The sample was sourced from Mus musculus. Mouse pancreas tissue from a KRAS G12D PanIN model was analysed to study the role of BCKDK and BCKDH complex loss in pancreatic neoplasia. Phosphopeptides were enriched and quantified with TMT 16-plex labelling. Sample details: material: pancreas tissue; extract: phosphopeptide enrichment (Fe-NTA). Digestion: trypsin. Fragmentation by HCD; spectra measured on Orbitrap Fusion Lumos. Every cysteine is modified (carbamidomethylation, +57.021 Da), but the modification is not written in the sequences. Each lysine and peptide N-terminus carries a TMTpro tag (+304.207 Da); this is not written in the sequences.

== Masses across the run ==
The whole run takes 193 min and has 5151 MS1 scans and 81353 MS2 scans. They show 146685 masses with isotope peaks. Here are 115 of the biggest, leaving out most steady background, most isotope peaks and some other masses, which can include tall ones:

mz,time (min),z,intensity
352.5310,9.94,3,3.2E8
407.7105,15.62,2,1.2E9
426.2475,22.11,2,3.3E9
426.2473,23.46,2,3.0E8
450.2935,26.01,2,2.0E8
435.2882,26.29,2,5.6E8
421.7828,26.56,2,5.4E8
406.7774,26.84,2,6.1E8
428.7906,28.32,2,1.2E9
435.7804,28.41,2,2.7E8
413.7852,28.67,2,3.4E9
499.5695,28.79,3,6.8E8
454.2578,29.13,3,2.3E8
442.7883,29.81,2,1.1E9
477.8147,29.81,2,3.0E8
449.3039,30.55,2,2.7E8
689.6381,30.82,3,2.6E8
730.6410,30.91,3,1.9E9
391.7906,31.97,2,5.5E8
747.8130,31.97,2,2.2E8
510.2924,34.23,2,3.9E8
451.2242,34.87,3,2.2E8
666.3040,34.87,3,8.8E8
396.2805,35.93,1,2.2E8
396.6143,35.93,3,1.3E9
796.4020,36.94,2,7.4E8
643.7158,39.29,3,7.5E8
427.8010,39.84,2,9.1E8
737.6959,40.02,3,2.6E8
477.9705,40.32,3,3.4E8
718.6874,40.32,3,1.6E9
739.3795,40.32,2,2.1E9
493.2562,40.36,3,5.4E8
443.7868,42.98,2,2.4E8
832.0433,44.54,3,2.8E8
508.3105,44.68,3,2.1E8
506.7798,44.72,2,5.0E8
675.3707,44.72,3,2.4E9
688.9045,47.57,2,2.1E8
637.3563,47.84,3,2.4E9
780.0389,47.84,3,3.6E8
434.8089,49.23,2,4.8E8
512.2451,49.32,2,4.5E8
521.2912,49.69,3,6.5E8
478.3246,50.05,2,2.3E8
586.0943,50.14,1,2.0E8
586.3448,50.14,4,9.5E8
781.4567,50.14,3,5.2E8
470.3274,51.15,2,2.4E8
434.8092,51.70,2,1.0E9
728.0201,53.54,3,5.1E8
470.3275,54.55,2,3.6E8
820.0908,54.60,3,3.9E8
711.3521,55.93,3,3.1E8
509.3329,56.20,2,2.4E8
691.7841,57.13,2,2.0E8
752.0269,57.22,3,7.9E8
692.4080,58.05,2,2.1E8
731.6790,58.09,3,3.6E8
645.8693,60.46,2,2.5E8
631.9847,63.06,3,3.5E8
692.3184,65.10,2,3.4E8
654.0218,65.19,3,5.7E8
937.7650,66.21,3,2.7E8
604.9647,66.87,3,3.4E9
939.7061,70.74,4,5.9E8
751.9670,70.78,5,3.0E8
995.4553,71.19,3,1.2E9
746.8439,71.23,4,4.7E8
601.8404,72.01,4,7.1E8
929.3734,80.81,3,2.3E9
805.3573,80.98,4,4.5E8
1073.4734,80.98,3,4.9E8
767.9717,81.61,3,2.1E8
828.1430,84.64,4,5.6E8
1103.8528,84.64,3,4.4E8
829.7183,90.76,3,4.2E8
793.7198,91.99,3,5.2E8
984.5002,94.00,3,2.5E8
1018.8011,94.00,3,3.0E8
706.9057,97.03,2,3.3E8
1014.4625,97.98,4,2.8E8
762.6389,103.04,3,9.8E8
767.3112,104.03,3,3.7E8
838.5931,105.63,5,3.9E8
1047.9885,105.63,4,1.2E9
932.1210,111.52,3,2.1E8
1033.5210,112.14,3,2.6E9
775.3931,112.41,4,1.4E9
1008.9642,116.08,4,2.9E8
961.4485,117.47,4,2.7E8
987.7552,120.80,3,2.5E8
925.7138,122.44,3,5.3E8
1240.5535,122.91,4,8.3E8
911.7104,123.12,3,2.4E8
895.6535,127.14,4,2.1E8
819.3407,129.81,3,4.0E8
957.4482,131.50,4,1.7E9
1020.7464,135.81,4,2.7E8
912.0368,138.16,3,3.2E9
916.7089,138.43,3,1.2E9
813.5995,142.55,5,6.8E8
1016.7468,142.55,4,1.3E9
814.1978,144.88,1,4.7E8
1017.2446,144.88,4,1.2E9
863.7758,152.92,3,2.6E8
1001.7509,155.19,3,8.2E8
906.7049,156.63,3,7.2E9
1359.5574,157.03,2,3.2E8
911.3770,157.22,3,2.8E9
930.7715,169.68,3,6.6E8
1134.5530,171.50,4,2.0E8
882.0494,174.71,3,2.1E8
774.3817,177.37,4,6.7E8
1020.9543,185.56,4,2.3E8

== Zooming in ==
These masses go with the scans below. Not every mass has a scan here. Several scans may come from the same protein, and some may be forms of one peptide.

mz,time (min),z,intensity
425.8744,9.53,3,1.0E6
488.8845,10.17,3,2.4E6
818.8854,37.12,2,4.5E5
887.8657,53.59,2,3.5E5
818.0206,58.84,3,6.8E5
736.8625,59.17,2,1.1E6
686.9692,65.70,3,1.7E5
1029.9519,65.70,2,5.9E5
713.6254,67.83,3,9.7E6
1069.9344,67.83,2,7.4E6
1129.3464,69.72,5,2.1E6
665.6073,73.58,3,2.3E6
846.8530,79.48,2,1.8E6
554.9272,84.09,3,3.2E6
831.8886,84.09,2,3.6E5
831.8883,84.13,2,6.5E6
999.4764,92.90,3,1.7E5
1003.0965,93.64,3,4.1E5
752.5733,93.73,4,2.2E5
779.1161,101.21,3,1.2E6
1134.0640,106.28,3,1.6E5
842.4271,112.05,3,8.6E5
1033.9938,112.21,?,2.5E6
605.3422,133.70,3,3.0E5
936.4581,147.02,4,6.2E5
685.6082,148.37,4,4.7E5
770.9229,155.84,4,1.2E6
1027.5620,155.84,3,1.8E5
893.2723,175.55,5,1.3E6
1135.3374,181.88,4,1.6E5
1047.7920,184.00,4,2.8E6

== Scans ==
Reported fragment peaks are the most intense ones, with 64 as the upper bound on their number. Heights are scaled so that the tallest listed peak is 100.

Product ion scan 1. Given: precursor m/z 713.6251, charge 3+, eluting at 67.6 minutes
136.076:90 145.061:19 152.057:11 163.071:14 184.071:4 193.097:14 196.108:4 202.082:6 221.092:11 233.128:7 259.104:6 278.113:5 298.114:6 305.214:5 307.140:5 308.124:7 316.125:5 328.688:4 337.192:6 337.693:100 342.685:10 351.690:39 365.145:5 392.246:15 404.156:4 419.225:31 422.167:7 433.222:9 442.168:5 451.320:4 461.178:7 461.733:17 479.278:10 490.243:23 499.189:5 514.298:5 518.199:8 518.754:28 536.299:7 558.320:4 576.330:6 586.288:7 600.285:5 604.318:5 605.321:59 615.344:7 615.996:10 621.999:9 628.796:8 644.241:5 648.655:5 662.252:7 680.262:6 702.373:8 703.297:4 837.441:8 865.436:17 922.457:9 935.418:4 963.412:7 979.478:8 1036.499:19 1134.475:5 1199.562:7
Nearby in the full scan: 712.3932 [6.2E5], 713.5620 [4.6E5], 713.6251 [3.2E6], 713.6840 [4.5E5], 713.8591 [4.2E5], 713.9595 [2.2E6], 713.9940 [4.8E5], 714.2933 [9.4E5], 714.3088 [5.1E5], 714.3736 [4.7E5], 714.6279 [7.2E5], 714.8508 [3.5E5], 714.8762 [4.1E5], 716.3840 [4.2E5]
Peptide: SSGS[Phospho]PYGGGYGSGGGSGGYGS
Probability: 99%
Interpreted peaks: {"163.07": "y2 +GS", "392.25": "b1 +S", "479.28": "b2 +S", "536.30": "b3 +G", "703.30": "b4 +S[Phospho]", "963.41": "b6 +PY", "1134.48": "b9 +GGG", "145.06": "y2-H2O", "308.12": "y3-H2O", "365.15": "y4-H2O", "422.17": "y5-H2O", "680.26": "y9-H2O", "605.32": "b4-H3PO4", "702.37": "b5-H3PO4", "865.44": "b6-H3PO4", "922.46": "b7-H3PO4", "979.48": "b8-H3PO4", "1036.50": "b9-H3PO4", "1199.56": "b10-H3PO4", "935.42": "a6", "184.07": "int(GSG-H2O)", "193.10": "int(YG-CO)", "202.08": "int(GSG)", "221.09": "int(YG)", "259.10": "int(GSGG)", "278.11": "int(YGG)", "136.08": "imm(Y)", "305.21": "whole tag"}

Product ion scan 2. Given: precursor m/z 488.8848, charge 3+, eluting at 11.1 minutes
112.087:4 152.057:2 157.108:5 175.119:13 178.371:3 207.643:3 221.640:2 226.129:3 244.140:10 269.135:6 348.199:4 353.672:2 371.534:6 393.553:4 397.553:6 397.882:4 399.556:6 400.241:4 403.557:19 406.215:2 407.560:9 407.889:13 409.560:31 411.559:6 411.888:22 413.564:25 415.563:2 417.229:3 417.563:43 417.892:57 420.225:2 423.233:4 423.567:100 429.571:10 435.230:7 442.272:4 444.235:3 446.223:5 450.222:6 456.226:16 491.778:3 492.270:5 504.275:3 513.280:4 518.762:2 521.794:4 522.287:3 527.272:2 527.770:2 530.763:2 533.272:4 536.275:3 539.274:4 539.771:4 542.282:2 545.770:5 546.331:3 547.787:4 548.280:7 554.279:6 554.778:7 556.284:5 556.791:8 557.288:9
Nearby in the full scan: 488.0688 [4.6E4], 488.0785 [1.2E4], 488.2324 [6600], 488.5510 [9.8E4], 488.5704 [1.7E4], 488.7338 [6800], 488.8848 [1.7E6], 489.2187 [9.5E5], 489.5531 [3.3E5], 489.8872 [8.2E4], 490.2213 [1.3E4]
Peptide: HS[Phospho]SRDRS[Phospho]R
Probability: 55%
Alternatives: HSS[Phospho]RDRS[Phospho]R (prob. 35%)
These differ only in where the modification sits.
Interpreted peaks (top candidate): {"175.12": "y1 +R", "442.27": "b1 +H", "221.64": "b1 2+", "157.11": "y1-H2O", "244.14": "y2-H3PO4", "400.24": "y3-H3PO4", "435.23": "b5-H3PO4 2+", "513.28": "b6-H3PO4 2+", "456.23": "precursor-H3PO4 3+", "112.09": "imm(R-NH3)"}

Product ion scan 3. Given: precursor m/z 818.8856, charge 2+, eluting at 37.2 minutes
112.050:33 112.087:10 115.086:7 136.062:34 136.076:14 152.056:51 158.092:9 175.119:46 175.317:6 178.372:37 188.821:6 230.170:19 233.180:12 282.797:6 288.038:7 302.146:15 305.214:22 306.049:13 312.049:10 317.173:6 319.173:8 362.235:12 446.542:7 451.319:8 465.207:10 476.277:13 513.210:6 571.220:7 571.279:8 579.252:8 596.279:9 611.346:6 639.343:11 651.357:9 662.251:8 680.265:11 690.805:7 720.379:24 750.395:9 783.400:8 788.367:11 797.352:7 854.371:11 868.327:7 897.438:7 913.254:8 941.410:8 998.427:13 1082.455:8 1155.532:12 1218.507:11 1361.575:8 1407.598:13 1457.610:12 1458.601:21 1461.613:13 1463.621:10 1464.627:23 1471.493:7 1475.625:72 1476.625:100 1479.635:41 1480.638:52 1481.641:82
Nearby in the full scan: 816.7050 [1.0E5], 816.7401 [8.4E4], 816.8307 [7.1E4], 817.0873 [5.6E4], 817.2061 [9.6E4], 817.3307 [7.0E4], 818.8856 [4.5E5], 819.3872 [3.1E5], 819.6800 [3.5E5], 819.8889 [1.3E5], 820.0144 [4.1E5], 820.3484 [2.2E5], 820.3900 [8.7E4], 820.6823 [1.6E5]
Peptide: GGGYGSGGGSGGYGSR
Probability: 99%
Interpreted peaks: {"175.12": "y1 +R", "319.17": "y3 +GS", "596.28": "y6 +GGY", "797.35": "y9 +GGS", "854.37": "y10 +G", "941.41": "y11 +S", "998.43": "y12 +G", "1218.51": "y14 +GY", "362.24": "b1 +G", "476.28": "b3 +GG", "639.34": "b4 +Y", "783.40": "b6 +GS", "897.44": "b8 +GG", "1155.53": "b12", "158.09": "y1-NH3", "302.15": "y3-NH3", "465.21": "y4-NH3", "579.25": "y6-NH3", "611.35": "a4", "112.09": "imm(R-NH3)", "136.08": "imm(Y)", "305.21": "whole tag"}

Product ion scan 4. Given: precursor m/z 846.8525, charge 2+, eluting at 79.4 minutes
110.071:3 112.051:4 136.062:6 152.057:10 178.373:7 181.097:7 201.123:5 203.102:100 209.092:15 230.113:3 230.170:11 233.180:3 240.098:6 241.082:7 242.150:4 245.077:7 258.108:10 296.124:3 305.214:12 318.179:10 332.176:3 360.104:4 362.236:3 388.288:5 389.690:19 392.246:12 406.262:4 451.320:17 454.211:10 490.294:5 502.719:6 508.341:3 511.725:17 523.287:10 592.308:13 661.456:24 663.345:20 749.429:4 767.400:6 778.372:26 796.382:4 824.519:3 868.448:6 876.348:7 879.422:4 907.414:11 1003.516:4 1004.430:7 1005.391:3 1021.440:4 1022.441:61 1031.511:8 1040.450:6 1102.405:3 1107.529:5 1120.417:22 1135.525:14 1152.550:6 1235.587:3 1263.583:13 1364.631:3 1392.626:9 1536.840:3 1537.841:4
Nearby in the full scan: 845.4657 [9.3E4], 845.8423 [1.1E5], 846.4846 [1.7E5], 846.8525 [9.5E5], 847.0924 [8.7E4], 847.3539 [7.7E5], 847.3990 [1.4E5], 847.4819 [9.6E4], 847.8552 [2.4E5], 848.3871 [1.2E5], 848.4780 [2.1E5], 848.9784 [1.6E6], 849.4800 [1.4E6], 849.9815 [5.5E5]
Peptide: SMS[Phospho]ADEDLQEPS
Probability: 99%
Interpreted peaks: {"203.10": "y2 +PS", "392.25": "b1 +S", "523.29": "b2 +M", "876.35": "b5 +S[Phospho]AD", "1005.39": "b6 +E", "1120.42": "b7 +D", "592.31": "b3-H3PO4", "663.35": "b4-H3PO4", "778.37": "b5-H3PO4", "907.41": "b6-H3PO4", "1022.44": "b7-H3PO4", "1102.41": "b7-H2O", "1135.53": "b8-H3PO4", "1263.58": "b9-H3PO4", "1392.63": "b10-H3PO4", "230.11": "int(QE-CO)", "240.10": "int(QE-H2O)", "242.15": "int(LQ)", "245.08": "int(DE)", "258.11": "int(QE)", "360.10": "int(DED)", "305.21": "whole tag"}

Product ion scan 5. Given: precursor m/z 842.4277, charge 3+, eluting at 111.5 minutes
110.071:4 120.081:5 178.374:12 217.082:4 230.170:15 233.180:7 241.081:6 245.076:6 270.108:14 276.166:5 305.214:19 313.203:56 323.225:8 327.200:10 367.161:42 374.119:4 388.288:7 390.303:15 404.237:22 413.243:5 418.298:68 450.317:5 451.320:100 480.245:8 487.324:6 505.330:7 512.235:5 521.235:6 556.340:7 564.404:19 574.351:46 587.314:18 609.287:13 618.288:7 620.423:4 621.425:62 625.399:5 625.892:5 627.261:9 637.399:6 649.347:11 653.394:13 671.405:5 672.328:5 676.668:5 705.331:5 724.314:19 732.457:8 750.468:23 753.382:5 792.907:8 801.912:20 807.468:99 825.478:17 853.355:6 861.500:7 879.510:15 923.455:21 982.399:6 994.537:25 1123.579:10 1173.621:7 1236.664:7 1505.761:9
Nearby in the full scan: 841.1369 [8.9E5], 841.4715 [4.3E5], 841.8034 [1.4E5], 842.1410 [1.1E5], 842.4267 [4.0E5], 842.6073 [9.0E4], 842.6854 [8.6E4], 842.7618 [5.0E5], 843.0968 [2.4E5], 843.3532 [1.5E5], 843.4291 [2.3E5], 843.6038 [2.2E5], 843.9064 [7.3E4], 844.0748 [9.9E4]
Peptide: ISS[Phospho]PPGPPGDLEDEEGLK
Probability: 98%
Interpreted peaks: {"451.32": "y1 +K", "564.40": "y2 +L", "621.43": "y3 +G", "750.47": "y4 +E", "879.51": "y5 +E", "994.54": "y6 +D", "1123.58": "y7 +E", "1236.66": "y8 +L", "1505.76": "y11 +PGD", "753.38": "y11 2+", "801.91": "y12 2+ +P", "418.30": "b1 +I", "505.33": "b2 +S", "672.33": "b3 +S[Phospho]", "923.46": "b6 +PPG", "732.46": "y4-H2O", "861.50": "y5-H2O", "792.91": "y12-H2O 2+", "487.32": "b2-H2O", "574.35": "b3-H3PO4", "671.41": "b4-H3PO4", "825.48": "b6-H3PO4", "390.30": "a1", "217.08": "int(ED-CO)", "245.08": "int(ED)", "270.11": "int(PGD)", "367.16": "int(PPGD)", "374.12": "int(EDE)", "480.25": "int(PPGDL)", "512.24": "int(PGDLE)", "521.24": "int(PGPPGD)", "609.29": "int(PPGDLE)", "627.26": "int(PGDLED)", "305.21": "whole tag"}

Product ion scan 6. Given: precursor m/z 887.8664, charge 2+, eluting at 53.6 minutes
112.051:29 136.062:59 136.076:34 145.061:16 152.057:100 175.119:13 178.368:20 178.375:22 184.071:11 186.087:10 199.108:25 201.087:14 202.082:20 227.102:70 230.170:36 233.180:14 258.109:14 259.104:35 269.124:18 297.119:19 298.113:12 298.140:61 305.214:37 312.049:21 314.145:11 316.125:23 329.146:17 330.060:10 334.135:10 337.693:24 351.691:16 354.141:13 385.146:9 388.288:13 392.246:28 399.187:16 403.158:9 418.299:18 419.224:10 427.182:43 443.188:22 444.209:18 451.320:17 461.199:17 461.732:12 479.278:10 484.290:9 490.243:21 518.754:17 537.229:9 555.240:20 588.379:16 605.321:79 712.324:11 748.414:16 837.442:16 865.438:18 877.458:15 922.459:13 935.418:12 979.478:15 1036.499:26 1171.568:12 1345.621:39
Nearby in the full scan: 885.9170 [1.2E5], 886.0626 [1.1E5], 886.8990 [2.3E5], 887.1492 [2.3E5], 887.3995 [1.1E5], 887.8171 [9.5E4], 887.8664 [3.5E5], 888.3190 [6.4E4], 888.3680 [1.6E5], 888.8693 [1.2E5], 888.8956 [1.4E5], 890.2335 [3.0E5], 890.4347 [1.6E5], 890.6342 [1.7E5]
Peptide: SSGS[Phospho]PYGGGYGSGGGSG
Probability: 65%
Alternatives: another sequence or form (prob. 35%)
Interpreted peaks: {"334.14": "y5", "392.25": "b1 +S", "479.28": "b2 +S", "145.06": "y2-H2O", "202.08": "y3-H2O", "259.10": "y4-H2O", "316.13": "y5-H2O", "403.16": "y6-H2O", "605.32": "b4-H3PO4", "865.44": "b6-H3PO4", "922.46": "b7-H3PO4", "979.48": "b8-H3PO4", "1036.50": "b9-H3PO4", "136.08": "imm(Y)", "305.21": "whole tag"}

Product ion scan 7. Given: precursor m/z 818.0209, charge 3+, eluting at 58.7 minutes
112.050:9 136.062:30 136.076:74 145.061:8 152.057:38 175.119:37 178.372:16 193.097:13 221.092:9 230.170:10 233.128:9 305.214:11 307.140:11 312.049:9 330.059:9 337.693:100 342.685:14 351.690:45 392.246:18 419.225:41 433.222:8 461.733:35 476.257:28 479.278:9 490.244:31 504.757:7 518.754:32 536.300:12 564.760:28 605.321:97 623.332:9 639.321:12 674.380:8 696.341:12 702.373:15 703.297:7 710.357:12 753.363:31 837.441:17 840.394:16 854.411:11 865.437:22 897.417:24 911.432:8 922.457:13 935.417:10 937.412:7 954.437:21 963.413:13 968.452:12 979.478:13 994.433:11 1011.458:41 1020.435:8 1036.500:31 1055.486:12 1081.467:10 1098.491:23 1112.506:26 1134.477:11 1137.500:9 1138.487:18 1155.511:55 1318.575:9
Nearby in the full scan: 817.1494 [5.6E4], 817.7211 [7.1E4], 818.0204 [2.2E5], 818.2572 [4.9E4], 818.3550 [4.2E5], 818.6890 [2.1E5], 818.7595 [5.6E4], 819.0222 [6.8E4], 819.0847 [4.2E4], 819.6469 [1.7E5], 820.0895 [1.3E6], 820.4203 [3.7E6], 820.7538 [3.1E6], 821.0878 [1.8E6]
Peptide: SSGS[Phospho]PYGGGYGSGGGSGGYGSRR with an M+1 precursor
Probability: 85%
Alternatives: another sequence or form (prob. 15%)
Interpreted peaks: {"175.12": "y1 +R", "392.25": "b1 +S", "479.28": "b2 +S", "536.30": "b3 +G", "703.30": "b4 +S[Phospho]", "963.41": "b6 +PY", "1020.44": "b7 +G", "1134.48": "b9 +GG", "1137.50": "y13-NH3", "605.32": "b4-H3PO4", "702.37": "b5-H3PO4", "865.44": "b6-H3PO4", "922.46": "b7-H3PO4", "979.48": "b8-H3PO4", "1036.50": "b9-H3PO4", "935.42": "a6", "136.08": "imm(Y)", "305.21": "whole tag"}

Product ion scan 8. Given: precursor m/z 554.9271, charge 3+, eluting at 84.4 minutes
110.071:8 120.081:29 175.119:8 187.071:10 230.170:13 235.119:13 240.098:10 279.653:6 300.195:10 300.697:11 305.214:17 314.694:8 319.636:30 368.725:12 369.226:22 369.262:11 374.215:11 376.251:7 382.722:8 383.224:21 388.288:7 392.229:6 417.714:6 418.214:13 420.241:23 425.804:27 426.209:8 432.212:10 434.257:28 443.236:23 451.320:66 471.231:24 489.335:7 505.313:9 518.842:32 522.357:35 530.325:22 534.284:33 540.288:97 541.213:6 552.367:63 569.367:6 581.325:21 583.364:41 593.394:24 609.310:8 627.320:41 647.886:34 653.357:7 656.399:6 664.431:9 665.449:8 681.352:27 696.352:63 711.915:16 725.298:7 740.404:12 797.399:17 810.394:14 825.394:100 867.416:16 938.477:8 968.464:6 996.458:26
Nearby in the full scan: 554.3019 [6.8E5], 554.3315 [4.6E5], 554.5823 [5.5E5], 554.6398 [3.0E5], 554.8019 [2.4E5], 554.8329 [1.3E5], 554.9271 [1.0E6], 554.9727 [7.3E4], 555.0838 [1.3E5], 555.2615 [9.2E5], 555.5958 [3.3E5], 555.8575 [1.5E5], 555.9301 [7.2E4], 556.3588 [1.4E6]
Peptide: EFDELSPS[Phospho]AQR
Probability: 99%
Interpreted peaks: {"175.12": "y1 +R", "374.22": "y3 +AQ", "541.21": "y4 +S[Phospho]", "319.64": "y5 2+ +P", "725.30": "y6 +S", "434.26": "b1 +E", "581.33": "b2 +F", "696.35": "b3 +D", "825.39": "b4 +E", "938.48": "b5 +L", "443.24": "y4-H3PO4", "540.29": "y5-H3PO4", "627.32": "y6-H3PO4", "740.40": "y7-H3PO4", "797.40": "a4", "120.08": "imm(F)", "305.21": "whole tag"}

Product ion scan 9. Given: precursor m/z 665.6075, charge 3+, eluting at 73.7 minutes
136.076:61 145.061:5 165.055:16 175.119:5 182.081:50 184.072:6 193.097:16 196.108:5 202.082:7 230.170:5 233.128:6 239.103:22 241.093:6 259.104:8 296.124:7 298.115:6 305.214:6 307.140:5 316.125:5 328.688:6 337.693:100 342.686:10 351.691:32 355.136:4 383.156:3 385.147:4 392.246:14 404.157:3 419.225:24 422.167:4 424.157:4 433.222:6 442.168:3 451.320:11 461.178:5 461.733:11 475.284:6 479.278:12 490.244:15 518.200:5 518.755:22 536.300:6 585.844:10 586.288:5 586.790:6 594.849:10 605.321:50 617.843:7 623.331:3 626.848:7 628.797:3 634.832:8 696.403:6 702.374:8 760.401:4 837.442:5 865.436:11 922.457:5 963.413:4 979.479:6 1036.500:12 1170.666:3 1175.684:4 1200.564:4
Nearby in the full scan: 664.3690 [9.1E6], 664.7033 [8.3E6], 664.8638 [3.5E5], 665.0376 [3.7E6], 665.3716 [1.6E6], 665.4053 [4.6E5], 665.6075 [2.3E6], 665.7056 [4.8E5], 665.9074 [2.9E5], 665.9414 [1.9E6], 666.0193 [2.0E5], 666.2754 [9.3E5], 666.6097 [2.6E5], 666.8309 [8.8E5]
Relative to scan 1, this peptide measures about 144.05 Da lighter. Recurring here: scan 1's b1, b2, b3 and b6.
Peptide: SSGS[Phospho]PYGGGYGSGGGSGGY
Probability: 99%
Interpreted peaks: {"182.08": "y1 +Y", "239.10": "y2 +G", "296.12": "y3 +G", "383.16": "y4 +S", "392.25": "b1 +S", "479.28": "b2 +S", "536.30": "b3 +G", "963.41": "b6 +S[Phospho]PY", "422.17": "y5-H2O", "605.32": "b4-H3PO4", "702.37": "b5-H3PO4", "865.44": "b6-H3PO4", "922.46": "b7-H3PO4", "979.48": "b8-H3PO4", "1036.50": "b9-H3PO4", "184.07": "int(GSG-H2O)", "202.08": "int(GSG)", "259.10": "int(GSGG)", "136.08": "imm(Y)", "305.21": "whole tag"}

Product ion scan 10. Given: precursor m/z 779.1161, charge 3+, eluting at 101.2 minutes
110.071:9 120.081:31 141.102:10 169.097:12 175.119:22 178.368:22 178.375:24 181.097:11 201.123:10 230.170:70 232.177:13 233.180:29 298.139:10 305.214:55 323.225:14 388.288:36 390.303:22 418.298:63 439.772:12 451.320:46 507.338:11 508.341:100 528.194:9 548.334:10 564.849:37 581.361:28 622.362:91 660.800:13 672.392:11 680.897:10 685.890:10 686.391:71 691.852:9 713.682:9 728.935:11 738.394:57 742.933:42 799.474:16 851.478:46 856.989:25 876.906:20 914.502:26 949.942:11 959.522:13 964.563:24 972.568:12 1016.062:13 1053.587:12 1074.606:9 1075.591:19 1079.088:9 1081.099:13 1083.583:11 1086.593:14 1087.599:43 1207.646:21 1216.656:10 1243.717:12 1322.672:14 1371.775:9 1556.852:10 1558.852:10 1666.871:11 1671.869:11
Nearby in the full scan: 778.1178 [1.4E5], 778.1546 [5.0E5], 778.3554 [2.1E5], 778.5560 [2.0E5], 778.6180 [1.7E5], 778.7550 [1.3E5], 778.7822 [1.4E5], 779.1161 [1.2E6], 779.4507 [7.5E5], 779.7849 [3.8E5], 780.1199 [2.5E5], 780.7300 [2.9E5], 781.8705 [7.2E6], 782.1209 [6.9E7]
Peptide: LYKDDQLLDDGK
Probability: 99%
Interpreted peaks: {"451.32": "y1 +K", "508.34": "y2 +G", "738.39": "y4 +DD", "851.48": "y5 +L", "964.56": "y6 +L", "1207.65": "y8 +DQ", "1322.67": "y9 +D", "959.52": "y11 2+ +YK", "418.30": "b1 +L", "581.36": "b2 +Y", "507.34": "b3 2+ +K", "564.85": "b4 2+ +D", "1243.72": "b5 +D", "622.36": "b5 2+", "1371.78": "b6 +Q", "686.39": "b6 2+", "742.93": "b7 2+ +L", "799.47": "b8 2+ +L", "856.99": "b9 2+ +D", "914.50": "b10 2+ +D", "1074.61": "y7-H2O", "1075.59": "y7-NH3", "390.30": "a1", "548.33": "int(KD)", "305.21": "whole tag"}

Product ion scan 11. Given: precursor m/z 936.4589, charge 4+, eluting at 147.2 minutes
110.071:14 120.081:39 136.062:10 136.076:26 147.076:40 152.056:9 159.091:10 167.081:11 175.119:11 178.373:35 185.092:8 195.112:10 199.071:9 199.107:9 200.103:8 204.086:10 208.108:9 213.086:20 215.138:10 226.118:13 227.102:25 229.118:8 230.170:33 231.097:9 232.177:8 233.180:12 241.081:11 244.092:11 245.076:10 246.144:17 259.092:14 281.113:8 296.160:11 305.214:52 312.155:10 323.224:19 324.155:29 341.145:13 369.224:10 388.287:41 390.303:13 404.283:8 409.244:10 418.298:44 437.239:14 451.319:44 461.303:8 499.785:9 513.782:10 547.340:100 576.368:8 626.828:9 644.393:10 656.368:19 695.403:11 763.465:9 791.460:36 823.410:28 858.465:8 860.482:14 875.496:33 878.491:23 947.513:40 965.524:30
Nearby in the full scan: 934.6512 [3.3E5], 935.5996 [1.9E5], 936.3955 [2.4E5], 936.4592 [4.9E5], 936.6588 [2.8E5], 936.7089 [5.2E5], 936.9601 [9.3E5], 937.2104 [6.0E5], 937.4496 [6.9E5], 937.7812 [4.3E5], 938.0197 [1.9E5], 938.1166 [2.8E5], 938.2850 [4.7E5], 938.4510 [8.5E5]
Peptide: IEPFSS[Phospho]PPELPDVMKPQDSGGSANEQAVQ
Probability: 45%
Alternatives: IEPFSSPPELPDVMKPQDS[Phospho]GGSANEQAVQ (prob. 25%); IEPFSSPPELPDVMKPQDSGGS[Phospho]ANEQAVQ (prob. 20%)
These differ only in where the modification sits.
Interpreted peaks (top candidate): {"147.08": "y1 +Q", "246.14": "y2 +V", "418.30": "b1 +I", "547.34": "b2 +E", "644.39": "b3 +P", "791.46": "b4 +F", "878.49": "b5 +S", "229.12": "y2-NH3", "860.48": "b5-H2O", "947.51": "b6-H3PO4", "390.30": "a1", "763.47": "a4", "312.16": "int(PDV)", "324.16": "int(PPE)", "341.15": "int(PQD)", "437.24": "int(PPEL)", "875.50": "int(PDVMK)", "120.08": "imm(F)", "305.21": "whole tag"}

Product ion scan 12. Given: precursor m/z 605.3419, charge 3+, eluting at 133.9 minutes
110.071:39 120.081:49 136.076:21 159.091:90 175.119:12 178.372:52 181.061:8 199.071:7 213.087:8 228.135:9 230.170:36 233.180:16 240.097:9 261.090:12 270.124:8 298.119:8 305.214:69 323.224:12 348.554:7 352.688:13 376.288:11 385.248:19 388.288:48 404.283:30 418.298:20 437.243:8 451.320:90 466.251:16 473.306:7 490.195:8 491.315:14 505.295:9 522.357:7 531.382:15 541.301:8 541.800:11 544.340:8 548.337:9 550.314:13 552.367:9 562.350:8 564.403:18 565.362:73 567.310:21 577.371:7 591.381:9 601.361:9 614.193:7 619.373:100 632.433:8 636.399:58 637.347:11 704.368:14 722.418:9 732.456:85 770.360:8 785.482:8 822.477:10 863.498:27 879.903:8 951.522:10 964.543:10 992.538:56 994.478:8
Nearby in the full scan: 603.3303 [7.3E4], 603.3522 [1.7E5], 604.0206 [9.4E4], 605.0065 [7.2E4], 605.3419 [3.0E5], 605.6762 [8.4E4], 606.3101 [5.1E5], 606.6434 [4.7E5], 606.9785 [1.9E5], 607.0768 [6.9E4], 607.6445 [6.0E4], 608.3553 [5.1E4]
Peptide: VSQLMEWANK
Probability: 99%
Interpreted peaks: {"451.32": "y1 +K", "565.36": "y2 +N", "636.40": "y3 +A", "822.48": "y4 +W", "951.52": "y5 +E", "404.28": "b1 +V", "491.32": "b2 +S", "619.37": "b3 +Q", "732.46": "b4 +L", "863.50": "b5 +M", "992.54": "b6 +E", "548.34": "y2-NH3", "473.31": "b2-H2O", "601.36": "b3-H2O", "376.29": "a1", "591.38": "a3", "964.54": "a6", "261.09": "int(ME)", "159.09": "imm(W)", "305.21": "whole tag"}

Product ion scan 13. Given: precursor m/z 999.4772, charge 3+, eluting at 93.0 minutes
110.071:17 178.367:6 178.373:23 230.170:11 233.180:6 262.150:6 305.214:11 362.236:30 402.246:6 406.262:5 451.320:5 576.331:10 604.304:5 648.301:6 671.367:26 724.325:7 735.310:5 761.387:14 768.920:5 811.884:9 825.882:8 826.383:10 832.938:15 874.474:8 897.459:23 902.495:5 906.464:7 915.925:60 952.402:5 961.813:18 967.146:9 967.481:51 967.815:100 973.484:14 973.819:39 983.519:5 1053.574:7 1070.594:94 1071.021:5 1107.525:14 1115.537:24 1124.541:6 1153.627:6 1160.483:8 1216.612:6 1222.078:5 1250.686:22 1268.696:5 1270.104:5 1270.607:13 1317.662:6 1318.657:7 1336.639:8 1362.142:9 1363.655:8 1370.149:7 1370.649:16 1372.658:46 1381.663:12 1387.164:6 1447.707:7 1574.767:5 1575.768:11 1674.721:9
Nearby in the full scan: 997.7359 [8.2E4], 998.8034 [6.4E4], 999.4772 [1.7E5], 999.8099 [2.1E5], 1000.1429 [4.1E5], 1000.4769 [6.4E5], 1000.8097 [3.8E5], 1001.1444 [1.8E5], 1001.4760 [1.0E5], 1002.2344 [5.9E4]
Peptide: TTS[Phospho]PATDAGHVQETSEPSLQALESR
Probability: 75%
Alternatives: TT[Phospho]SPATDAGHVQETSEPSLQALESR (prob. 15%); another sequence or form (prob. 10%)
These differ only in where the modification sits.
Interpreted peaks (top candidate): {"262.15": "y2 +SR", "1216.61": "y11", "1317.66": "y12 +T", "1574.77": "y14 +QE", "406.26": "b1 +T", "983.52": "y9-NH3", "576.33": "b3-H3PO4", "110.07": "imm(H)", "305.21": "whole tag", "1318.66": "y12 iso1"}

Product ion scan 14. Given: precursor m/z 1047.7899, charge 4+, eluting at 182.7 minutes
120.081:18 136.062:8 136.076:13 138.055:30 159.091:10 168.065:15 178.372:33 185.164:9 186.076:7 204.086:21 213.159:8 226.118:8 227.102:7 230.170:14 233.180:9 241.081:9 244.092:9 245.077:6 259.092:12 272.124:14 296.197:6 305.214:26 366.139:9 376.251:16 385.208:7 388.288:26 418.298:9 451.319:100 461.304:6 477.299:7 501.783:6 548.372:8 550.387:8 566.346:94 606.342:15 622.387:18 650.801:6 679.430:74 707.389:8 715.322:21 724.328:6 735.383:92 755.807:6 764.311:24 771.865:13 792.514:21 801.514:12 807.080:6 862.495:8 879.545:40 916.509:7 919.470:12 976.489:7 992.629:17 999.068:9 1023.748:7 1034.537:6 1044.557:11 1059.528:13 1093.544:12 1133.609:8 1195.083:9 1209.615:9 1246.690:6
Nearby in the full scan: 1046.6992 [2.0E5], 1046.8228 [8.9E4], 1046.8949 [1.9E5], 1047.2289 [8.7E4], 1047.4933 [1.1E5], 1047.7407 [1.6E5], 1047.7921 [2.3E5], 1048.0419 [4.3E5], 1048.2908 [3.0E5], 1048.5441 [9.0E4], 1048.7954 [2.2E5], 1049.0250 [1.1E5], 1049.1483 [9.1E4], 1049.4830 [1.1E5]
Peptide: no peptide assigned

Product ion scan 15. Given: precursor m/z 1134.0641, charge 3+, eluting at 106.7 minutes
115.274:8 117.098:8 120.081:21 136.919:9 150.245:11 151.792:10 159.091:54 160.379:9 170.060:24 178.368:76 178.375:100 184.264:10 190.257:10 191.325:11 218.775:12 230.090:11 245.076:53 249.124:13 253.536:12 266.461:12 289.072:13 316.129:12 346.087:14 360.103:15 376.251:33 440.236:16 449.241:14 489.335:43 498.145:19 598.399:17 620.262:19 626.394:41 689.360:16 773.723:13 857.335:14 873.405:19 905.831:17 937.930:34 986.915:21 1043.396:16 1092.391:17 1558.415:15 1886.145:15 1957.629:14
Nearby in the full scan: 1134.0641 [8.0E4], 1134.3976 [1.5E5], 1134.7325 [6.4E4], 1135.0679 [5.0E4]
Peptide: AIHSS[Phospho]DEDEDDDDEEDFEDDDEWED
Probability: 60%
Alternatives: AIHS[Phospho]SDEDEDDDDEEDFEDDDEWED (prob. 30%)
These differ only in where the modification sits.
Interpreted peaks (top candidate): {"376.25": "b1 +A", "489.34": "b2 +I", "626.39": "b3 +H", "620.26": "b8 2+", "245.08": "y2-H2O", "449.24": "b6-H3PO4 2+", "905.83": "b13-H2O 2+", "1092.39": "b16-H2O 2+", "598.40": "a3", "346.09": "int(DDD)", "360.10": "int(DED)", "120.08": "imm(F)", "159.09": "imm(W)"}

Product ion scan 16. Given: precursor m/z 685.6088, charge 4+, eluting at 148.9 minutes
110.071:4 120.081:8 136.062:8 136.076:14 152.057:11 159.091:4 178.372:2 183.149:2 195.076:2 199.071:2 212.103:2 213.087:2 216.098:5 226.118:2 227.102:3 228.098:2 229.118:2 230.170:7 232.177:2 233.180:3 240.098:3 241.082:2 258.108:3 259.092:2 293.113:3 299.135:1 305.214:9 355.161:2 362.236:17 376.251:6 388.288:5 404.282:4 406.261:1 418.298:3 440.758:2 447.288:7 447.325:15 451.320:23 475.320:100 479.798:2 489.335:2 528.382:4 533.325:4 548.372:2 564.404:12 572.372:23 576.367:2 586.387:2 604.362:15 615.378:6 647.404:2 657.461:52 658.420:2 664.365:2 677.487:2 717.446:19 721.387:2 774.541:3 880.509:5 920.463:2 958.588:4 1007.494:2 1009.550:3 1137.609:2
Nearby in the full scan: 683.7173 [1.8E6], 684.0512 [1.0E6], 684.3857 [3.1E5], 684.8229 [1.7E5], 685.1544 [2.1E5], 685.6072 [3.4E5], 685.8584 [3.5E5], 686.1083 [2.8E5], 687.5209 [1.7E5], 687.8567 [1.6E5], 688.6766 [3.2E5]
Peptide: AIDIYEQVGTSAMDS[Phospho]PLLK
Probability: 95%
Interpreted peaks: {"451.32": "y1 +K", "564.40": "y2 +L", "677.49": "y3 +L", "774.54": "y4 +P", "376.25": "b1 +A", "489.34": "b2 +I", "604.36": "b3 +D", "717.45": "b4 +I", "880.51": "b5 +Y", "1009.55": "b6 +E", "1137.61": "b7 +Q", "958.59": "y6-H3PO4", "479.80": "y6-H3PO4 2+", "576.37": "a3", "136.08": "imm(Y)", "305.21": "whole tag"}

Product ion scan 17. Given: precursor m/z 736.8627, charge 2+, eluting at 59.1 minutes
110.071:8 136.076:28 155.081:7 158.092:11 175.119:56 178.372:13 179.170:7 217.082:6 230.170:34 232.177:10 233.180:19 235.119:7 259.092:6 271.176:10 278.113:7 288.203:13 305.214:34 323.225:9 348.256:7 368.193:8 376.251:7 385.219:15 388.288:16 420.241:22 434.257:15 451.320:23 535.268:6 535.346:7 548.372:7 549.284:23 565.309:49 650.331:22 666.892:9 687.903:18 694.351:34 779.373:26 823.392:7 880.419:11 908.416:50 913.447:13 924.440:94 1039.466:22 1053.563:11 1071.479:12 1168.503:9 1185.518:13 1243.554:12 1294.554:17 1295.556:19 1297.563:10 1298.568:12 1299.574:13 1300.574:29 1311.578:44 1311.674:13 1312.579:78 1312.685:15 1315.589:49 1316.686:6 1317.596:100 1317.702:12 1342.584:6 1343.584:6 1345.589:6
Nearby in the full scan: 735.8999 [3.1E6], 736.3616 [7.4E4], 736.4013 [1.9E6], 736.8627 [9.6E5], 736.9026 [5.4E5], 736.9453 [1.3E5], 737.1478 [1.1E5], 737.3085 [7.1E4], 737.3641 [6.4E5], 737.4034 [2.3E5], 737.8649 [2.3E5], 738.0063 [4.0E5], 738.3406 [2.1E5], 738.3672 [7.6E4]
Peptide: EDTEEYNLR
Probability: 99%
Interpreted peaks: {"175.12": "y1 +R", "288.20": "y2 +L", "565.31": "y4 +YN", "694.35": "y5 +E", "823.39": "y6 +E", "924.44": "y7 +T", "1039.47": "y8 +D", "434.26": "b1 +E", "549.28": "b2 +D", "650.33": "b3 +T", "779.37": "b4 +E", "908.42": "b5 +E", "1071.48": "b6 +Y", "1185.52": "b7 +N", "158.09": "y1-NH3", "271.18": "y2-NH3", "385.22": "y3-NH3", "1168.50": "b7-NH3", "880.42": "a5", "136.08": "imm(Y)", "305.21": "whole tag"}

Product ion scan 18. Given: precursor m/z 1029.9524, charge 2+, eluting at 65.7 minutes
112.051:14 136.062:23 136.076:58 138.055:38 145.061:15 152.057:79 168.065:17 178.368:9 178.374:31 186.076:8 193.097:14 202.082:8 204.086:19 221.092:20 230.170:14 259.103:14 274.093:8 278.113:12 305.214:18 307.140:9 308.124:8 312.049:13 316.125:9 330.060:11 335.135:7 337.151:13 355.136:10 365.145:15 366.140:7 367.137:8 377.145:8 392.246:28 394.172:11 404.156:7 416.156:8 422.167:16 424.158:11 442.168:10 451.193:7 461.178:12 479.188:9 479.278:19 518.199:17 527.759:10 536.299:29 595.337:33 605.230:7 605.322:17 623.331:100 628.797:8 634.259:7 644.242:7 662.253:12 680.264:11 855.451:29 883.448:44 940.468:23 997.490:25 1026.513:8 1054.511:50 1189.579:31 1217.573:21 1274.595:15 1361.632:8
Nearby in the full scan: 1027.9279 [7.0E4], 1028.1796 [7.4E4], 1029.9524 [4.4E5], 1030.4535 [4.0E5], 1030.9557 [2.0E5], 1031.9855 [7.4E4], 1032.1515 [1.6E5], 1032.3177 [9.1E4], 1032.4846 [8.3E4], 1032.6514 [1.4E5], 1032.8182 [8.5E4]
Compared with scan 1, this peptide measures about 79.96 Da lighter. Recurring here: that scan's b1, b2 and b3. Moved by the same mass: that scan's b4 to 623.33, b6 to 883.45, b9 to 1054.51.
Peptide: SSGSPYGGGYGSGGGSGGYGS
Probability: 99%
Interpreted peaks: {"392.25": "b1 +S", "479.28": "b2 +S", "536.30": "b3 +G", "623.33": "b4 +S", "883.45": "b6 +PY", "940.47": "b7 +G", "997.49": "b8 +G", "1054.51": "b9 +G", "1217.57": "b10 +Y", "1274.60": "b11 +G", "1361.63": "b12 +S", "145.06": "y2-H2O", "308.12": "y3-H2O", "365.15": "y4-H2O", "422.17": "y5-H2O", "680.26": "y9-H2O", "605.32": "b4-H2O", "595.34": "a4", "855.45": "a6", "1026.51": "a9", "1189.58": "a10", "193.10": "int(YG-CO)", "202.08": "int(GSG)", "221.09": "int(YG)", "259.10": "int(GSGG)", "278.11": "int(YGG)", "335.14": "int(YGGG)", "136.08": "imm(Y)", "305.21": "whole tag"}

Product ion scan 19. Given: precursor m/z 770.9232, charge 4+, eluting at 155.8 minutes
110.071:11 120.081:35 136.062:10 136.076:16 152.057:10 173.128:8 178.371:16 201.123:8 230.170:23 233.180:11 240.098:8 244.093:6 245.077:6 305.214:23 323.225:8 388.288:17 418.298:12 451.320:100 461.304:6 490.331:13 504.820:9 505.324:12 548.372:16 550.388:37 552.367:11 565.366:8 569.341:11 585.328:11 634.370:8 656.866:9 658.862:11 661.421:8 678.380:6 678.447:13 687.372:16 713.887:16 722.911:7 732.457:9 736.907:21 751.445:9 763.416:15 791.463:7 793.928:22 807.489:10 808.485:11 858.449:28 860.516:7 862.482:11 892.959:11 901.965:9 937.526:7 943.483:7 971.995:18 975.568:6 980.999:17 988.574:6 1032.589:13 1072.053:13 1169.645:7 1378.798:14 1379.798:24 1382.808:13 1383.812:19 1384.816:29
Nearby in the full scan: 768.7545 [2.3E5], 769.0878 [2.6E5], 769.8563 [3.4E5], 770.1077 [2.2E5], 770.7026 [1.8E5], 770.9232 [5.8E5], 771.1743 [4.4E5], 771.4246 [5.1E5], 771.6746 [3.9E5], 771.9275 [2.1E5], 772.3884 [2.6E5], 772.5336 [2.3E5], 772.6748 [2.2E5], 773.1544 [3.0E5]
Peptide: TVEEVLGHFGVNESTGLSLEQVK
Probability: 99%
Interpreted peaks: {"451.32": "y1 +K", "550.39": "y2 +V", "678.45": "y3 +Q", "807.49": "y4 +E", "634.37": "b3 +TVE", "763.42": "b4 +E", "862.48": "b5 +V", "975.57": "b6 +L", "1032.59": "b7 +G", "1169.65": "b8 +H", "585.33": "b8 2+", "658.86": "b9 2+ +F", "687.37": "b10 2+ +G", "736.91": "b11 2+ +V", "793.93": "b12 2+ +N", "858.45": "b13 2+ +E", "901.97": "b14 2+ +S", "981.00": "b16 2+ +TG", "661.42": "y3-NH3", "892.96": "b14-H2O 2+", "943.48": "b15-H2O 2+", "972.00": "b16-H2O 2+", "1072.05": "b18-H2O 2+", "173.13": "int(LS-CO)", "201.12": "int(LS)", "244.09": "int(NE)", "110.07": "imm(H)", "120.08": "imm(F)", "305.21": "whole tag"}

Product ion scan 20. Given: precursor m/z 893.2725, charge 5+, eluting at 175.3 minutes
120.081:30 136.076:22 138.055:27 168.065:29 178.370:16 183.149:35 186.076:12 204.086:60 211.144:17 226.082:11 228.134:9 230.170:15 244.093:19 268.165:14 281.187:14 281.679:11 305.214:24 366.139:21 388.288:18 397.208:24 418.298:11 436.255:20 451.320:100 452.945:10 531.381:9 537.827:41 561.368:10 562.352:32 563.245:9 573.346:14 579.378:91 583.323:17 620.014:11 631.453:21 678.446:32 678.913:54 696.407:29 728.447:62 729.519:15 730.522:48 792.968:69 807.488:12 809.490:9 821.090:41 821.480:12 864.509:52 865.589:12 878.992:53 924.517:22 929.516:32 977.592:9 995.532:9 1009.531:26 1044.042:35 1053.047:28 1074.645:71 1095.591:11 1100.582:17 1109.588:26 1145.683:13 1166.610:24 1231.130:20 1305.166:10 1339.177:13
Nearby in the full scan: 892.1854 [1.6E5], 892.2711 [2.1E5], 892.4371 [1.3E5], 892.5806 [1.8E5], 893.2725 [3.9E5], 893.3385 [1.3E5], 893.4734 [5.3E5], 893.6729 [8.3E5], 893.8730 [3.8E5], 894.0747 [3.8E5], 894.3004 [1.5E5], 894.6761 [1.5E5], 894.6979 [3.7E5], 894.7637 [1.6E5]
Peptide: MFILDKVEGDTCSLNEFSITGSTYAPIGEVQK
Probability: 99%
Interpreted peaks: {"451.32": "y1 +K", "579.38": "y2 +Q", "678.45": "y3 +V", "807.49": "y4 +E", "864.51": "y5 +G", "977.59": "y6 +I", "1074.65": "y7 +P", "537.83": "y7 2+", "1145.68": "y8 +A", "573.35": "y8 2+", "436.26": "b1 +M", "583.32": "b2 +F", "696.41": "b3 +I", "809.49": "b4 +L", "924.52": "b5 +D", "678.91": "b6 2+ +K", "728.45": "b7 2+ +V", "792.97": "b8 2+ +E", "821.48": "b9 2+ +G", "878.99": "b10 2+ +D", "929.52": "b11 2+ +T", "1009.53": "b12 2+ +C", "1053.05": "b13 2+ +S", "1109.59": "b14 2+ +L", "1166.61": "b15 2+ +N", "1231.13": "b16 2+ +E", "561.37": "y2-H2O", "562.35": "y2-NH3", "281.68": "y2-NH3 2+", "1044.04": "b13-H2O 2+", "1100.58": "b14-H2O 2+", "1339.18": "b18-H2O 2+", "183.15": "int(PI-CO)", "211.14": "int(PI)", "226.08": "int(NE-H2O)", "228.13": "int(LN)", "244.09": "int(NE)", "268.17": "int(PIG)", "397.21": "int(PIGE)", "120.08": "imm(F)", "136.08": "imm(Y)", "305.21": "whole tag"}

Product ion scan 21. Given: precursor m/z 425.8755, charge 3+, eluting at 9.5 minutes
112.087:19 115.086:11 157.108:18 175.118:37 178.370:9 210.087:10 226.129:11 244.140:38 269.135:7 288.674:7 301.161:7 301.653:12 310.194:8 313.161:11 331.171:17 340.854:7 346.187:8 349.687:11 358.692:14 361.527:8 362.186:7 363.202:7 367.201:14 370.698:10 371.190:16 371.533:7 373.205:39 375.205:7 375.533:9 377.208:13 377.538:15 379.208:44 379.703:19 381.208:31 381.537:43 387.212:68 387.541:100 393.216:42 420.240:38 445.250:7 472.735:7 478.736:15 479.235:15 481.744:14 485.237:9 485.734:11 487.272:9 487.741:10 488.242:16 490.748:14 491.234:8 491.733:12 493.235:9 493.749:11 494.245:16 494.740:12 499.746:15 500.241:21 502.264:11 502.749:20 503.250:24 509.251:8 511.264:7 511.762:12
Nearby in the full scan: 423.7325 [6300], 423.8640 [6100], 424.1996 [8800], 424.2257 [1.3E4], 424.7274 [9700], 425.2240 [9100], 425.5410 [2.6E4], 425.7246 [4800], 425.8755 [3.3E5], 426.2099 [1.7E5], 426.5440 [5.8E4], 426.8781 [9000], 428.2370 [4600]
Peptide: DRDRS[Phospho]SR
Probability: 55%
Alternatives: DRDRSS[Phospho]R (prob. 35%); DRS[Phospho]SRDR (prob. 5%)
Interpreted peaks (top candidate): {"175.12": "y1 +R", "420.24": "b1 +D", "288.67": "b2 2+ +R", "346.19": "b3 2+ +D", "157.11": "y1-H2O", "244.14": "y2-H2O", "331.17": "y3-H3PO4", "487.27": "y4-H3PO4", "301.65": "y5-H3PO4 2+", "379.70": "y6-H3PO4 2+", "502.26": "b6-H3PO4 2+", "393.22": "precursor-H3PO4 3+", "112.09": "imm(R-NH3)"}

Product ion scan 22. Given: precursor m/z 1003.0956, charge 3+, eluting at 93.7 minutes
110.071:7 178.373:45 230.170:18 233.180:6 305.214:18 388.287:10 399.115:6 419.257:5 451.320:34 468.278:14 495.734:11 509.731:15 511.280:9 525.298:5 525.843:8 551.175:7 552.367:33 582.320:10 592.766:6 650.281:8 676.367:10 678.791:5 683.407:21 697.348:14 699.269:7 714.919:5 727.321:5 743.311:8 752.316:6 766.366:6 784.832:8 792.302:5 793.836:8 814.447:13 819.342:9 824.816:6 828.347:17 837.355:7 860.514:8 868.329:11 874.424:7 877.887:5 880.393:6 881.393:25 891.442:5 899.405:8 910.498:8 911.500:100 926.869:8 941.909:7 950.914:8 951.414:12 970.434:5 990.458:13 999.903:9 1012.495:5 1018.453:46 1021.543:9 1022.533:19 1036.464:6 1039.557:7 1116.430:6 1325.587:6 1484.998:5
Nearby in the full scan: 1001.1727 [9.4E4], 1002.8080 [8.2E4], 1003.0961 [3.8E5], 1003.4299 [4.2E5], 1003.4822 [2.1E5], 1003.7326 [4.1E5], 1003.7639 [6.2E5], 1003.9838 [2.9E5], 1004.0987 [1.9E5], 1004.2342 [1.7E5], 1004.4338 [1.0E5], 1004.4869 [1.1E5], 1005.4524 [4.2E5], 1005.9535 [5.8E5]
Peptide: YGGDS[Phospho]DHPS[Phospho]DGETSVQPMMTK
Probability: 90%
Interpreted peaks: {"451.32": "y1 +K", "552.37": "y2 +T", "683.41": "y3 +M", "814.45": "y4 +M", "911.50": "y5 +P", "1039.56": "y6 +Q", "468.28": "b1 +Y", "525.30": "b2 +G", "582.32": "b3 +G", "697.35": "b4 +D", "1116.43": "b7 +S[Phospho]DH", "1021.54": "y6-H2O", "1022.53": "y6-NH3", "511.28": "y6-H2O 2+", "766.37": "b5-H3PO4", "881.39": "b6-H3PO4", "1018.45": "b7-H3PO4", "509.73": "b7-H3PO4 2+", "699.27": "b10-H3PO4 2+", "792.30": "b12-H3PO4 2+", "999.90": "b16-H3PO4 2+", "970.43": "precursor-H3PO4 3+", "110.07": "imm(H)", "305.21": "whole tag"}

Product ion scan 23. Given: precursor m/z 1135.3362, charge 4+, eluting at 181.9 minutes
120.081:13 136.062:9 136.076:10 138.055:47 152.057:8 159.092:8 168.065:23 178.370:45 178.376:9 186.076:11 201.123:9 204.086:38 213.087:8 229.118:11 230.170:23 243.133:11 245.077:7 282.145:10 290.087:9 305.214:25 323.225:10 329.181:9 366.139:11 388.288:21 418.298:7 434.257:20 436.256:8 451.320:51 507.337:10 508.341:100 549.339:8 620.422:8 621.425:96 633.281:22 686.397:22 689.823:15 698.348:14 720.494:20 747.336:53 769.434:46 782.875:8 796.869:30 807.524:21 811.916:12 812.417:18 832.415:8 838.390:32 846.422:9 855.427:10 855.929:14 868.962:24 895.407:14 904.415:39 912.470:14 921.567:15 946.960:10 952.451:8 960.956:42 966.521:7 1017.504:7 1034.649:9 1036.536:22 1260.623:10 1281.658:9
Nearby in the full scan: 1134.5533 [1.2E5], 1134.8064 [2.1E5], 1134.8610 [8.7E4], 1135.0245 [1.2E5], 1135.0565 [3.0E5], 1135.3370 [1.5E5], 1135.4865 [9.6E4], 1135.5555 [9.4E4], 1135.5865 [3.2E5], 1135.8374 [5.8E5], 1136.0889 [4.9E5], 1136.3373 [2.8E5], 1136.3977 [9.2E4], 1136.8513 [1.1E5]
Peptide: MIHT[Phospho]PDADLDVTNILQADEPTTLATNTLDLNSVLGK
Probability: 99%
Interpreted peaks: {"451.32": "y1 +K", "508.34": "y2 +G", "621.43": "y3 +L", "720.49": "y4 +V", "807.52": "y5 +S", "921.57": "y6 +N", "1034.65": "y7 +L", "436.26": "b1 +M", "549.34": "b2 +I", "686.40": "b3 +H", "633.28": "b8 2+", "689.82": "b9 2+ +L", "747.34": "b10 2+ +D", "796.87": "b11 2+ +V", "904.42": "b13 2+ +TN", "960.96": "b14 2+ +I", "1017.50": "b15 2+ +L", "769.43": "b4-H3PO4", "698.35": "b10-H3PO4 2+", "838.39": "b12-H2O 2+", "855.43": "b13-H3PO4 2+", "895.41": "b13-H2O 2+", "952.45": "b14-NH3 2+", "201.12": "int(VT)", "213.09": "int(PD)", "229.12": "int(DL)", "245.08": "int(DE)", "329.18": "int(TNI)", "305.21": "whole tag", "855.93": "b13-H3PO4 2+ iso1"}

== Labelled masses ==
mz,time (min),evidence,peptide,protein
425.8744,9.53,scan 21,DRDRS[Phospho]SR (site uncertain),Luc7l2
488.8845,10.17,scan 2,HS[Phospho]SRDRS[Phospho]R (site uncertain),Luc7l2
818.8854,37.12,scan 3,GGGYGSGGGSGGYGSR,Hnrnpa3
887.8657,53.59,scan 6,SSGS[Phospho]PYGGGYGSGGGSG (uncertain),"Hnrnpa3, if the peptide is right"
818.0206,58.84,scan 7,SSGS[Phospho]PYGGGYGSGGGSGGYGSRR with an M+1 precursor,Hnrnpa3
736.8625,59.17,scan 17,EDTEEYNLR,Hnrnpa3
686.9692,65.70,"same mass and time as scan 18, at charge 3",SSGSPYGGGYGSGGGSGGYGS,Hnrnpa3
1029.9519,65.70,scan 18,SSGSPYGGGYGSGGGSGGYGS,Hnrnpa3
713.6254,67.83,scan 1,SSGS[Phospho]PYGGGYGSGGGSGGYGS,Hnrnpa3
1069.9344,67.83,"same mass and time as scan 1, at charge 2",SSGS[Phospho]PYGGGYGSGGGSGGYGS,Hnrnpa3
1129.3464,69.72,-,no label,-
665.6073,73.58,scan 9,SSGS[Phospho]PYGGGYGSGGGSGGY,Hnrnpa3
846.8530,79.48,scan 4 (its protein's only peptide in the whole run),SMS[Phospho]ADEDLQEPS,Nelfe (rests on one peptide)
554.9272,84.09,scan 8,EFDELSPS[Phospho]AQR,Atp2a2
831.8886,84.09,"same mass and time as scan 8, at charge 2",EFDELSPS[Phospho]AQR,Atp2a2
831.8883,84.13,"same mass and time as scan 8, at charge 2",EFDELSPS[Phospho]AQR,Atp2a2
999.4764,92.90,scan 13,TTS[Phospho]PATDAGHVQETSEPSLQALESR (site uncertain),Aimp2
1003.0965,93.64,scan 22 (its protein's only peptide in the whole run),YGGDS[Phospho]DHPS[Phospho]DGETSVQPMMTK,Dgcr8 (rests on one peptide)
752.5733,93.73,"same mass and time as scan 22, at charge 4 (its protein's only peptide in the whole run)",YGGDS[Phospho]DHPS[Phospho]DGETSVQPMMTK,Dgcr8 (rests on one peptide)
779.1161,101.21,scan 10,LYKDDQLLDDGK,Elob
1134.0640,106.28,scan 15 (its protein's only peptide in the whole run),AIHSS[Phospho]DEDEDDDDEEDFEDDDEWED (site uncertain),Wasl (rests on one peptide)
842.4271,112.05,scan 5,ISS[Phospho]PPGPPGDLEDEEGLK,Gigyf1
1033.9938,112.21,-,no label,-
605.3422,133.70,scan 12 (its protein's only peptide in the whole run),VSQLMEWANK,Magt1 (rests on one peptide)
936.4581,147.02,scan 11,IEPFSS[Phospho]PPELPDVMKPQDSGGSANEQAVQ (site uncertain),Elob
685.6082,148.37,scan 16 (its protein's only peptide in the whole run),AIDIYEQVGTSAMDS[Phospho]PLLK,Napa (rests on one peptide)
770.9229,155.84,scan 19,TVEEVLGHFGVNESTGLSLEQVK,Atp2a2
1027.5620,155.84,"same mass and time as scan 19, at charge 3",TVEEVLGHFGVNESTGLSLEQVK,Atp2a2
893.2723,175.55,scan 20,MFILDKVEGDTCSLNEFSITGSTYAPIGEVQK,Atp2a2
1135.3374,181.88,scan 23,MIHT[Phospho]PDADLDVTNILQADEPTTLATNTLDLNSVLGK,Aimp2
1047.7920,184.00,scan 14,no label,-

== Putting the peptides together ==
- Scans 1, 3, 7, 9, 17 and 18: 5 peptides of Heterogeneous nuclear ribonucleoprotein A3 (Hnrnpa3, Q8BG05). These scans cover residues 135-143 and 356-378 of its 379 residues. Scan 6 may belong here too.
- Scans 2 and 21: 2 peptides of Putative RNA-binding protein Luc7-like 2 (Luc7l2, Q7TNC4). These scans cover residues 321-328 and 349-355 of its 392 residues.
- Scans 8, 19 and 20: 3 peptides of Sarcoplasmic/endoplasmic reticulum calcium ATPase 2 (Atp2a2, O55143). These scans cover residues 8-30, 366-397 and 656-666 of its 1044 residues.
- Scans 10 and 11: 2 peptides of Elongin-B (Elob, P62869). These scans cover residues 44-55 and 90-118 of its 118 residues.
- Scans 13 and 23: 2 peptides of Aminoacyl tRNA synthase complex-interacting multifunctional protein 2 (Aimp2, Q8R010). These scans cover residues 34-58 and 79-114 of its 320 residues.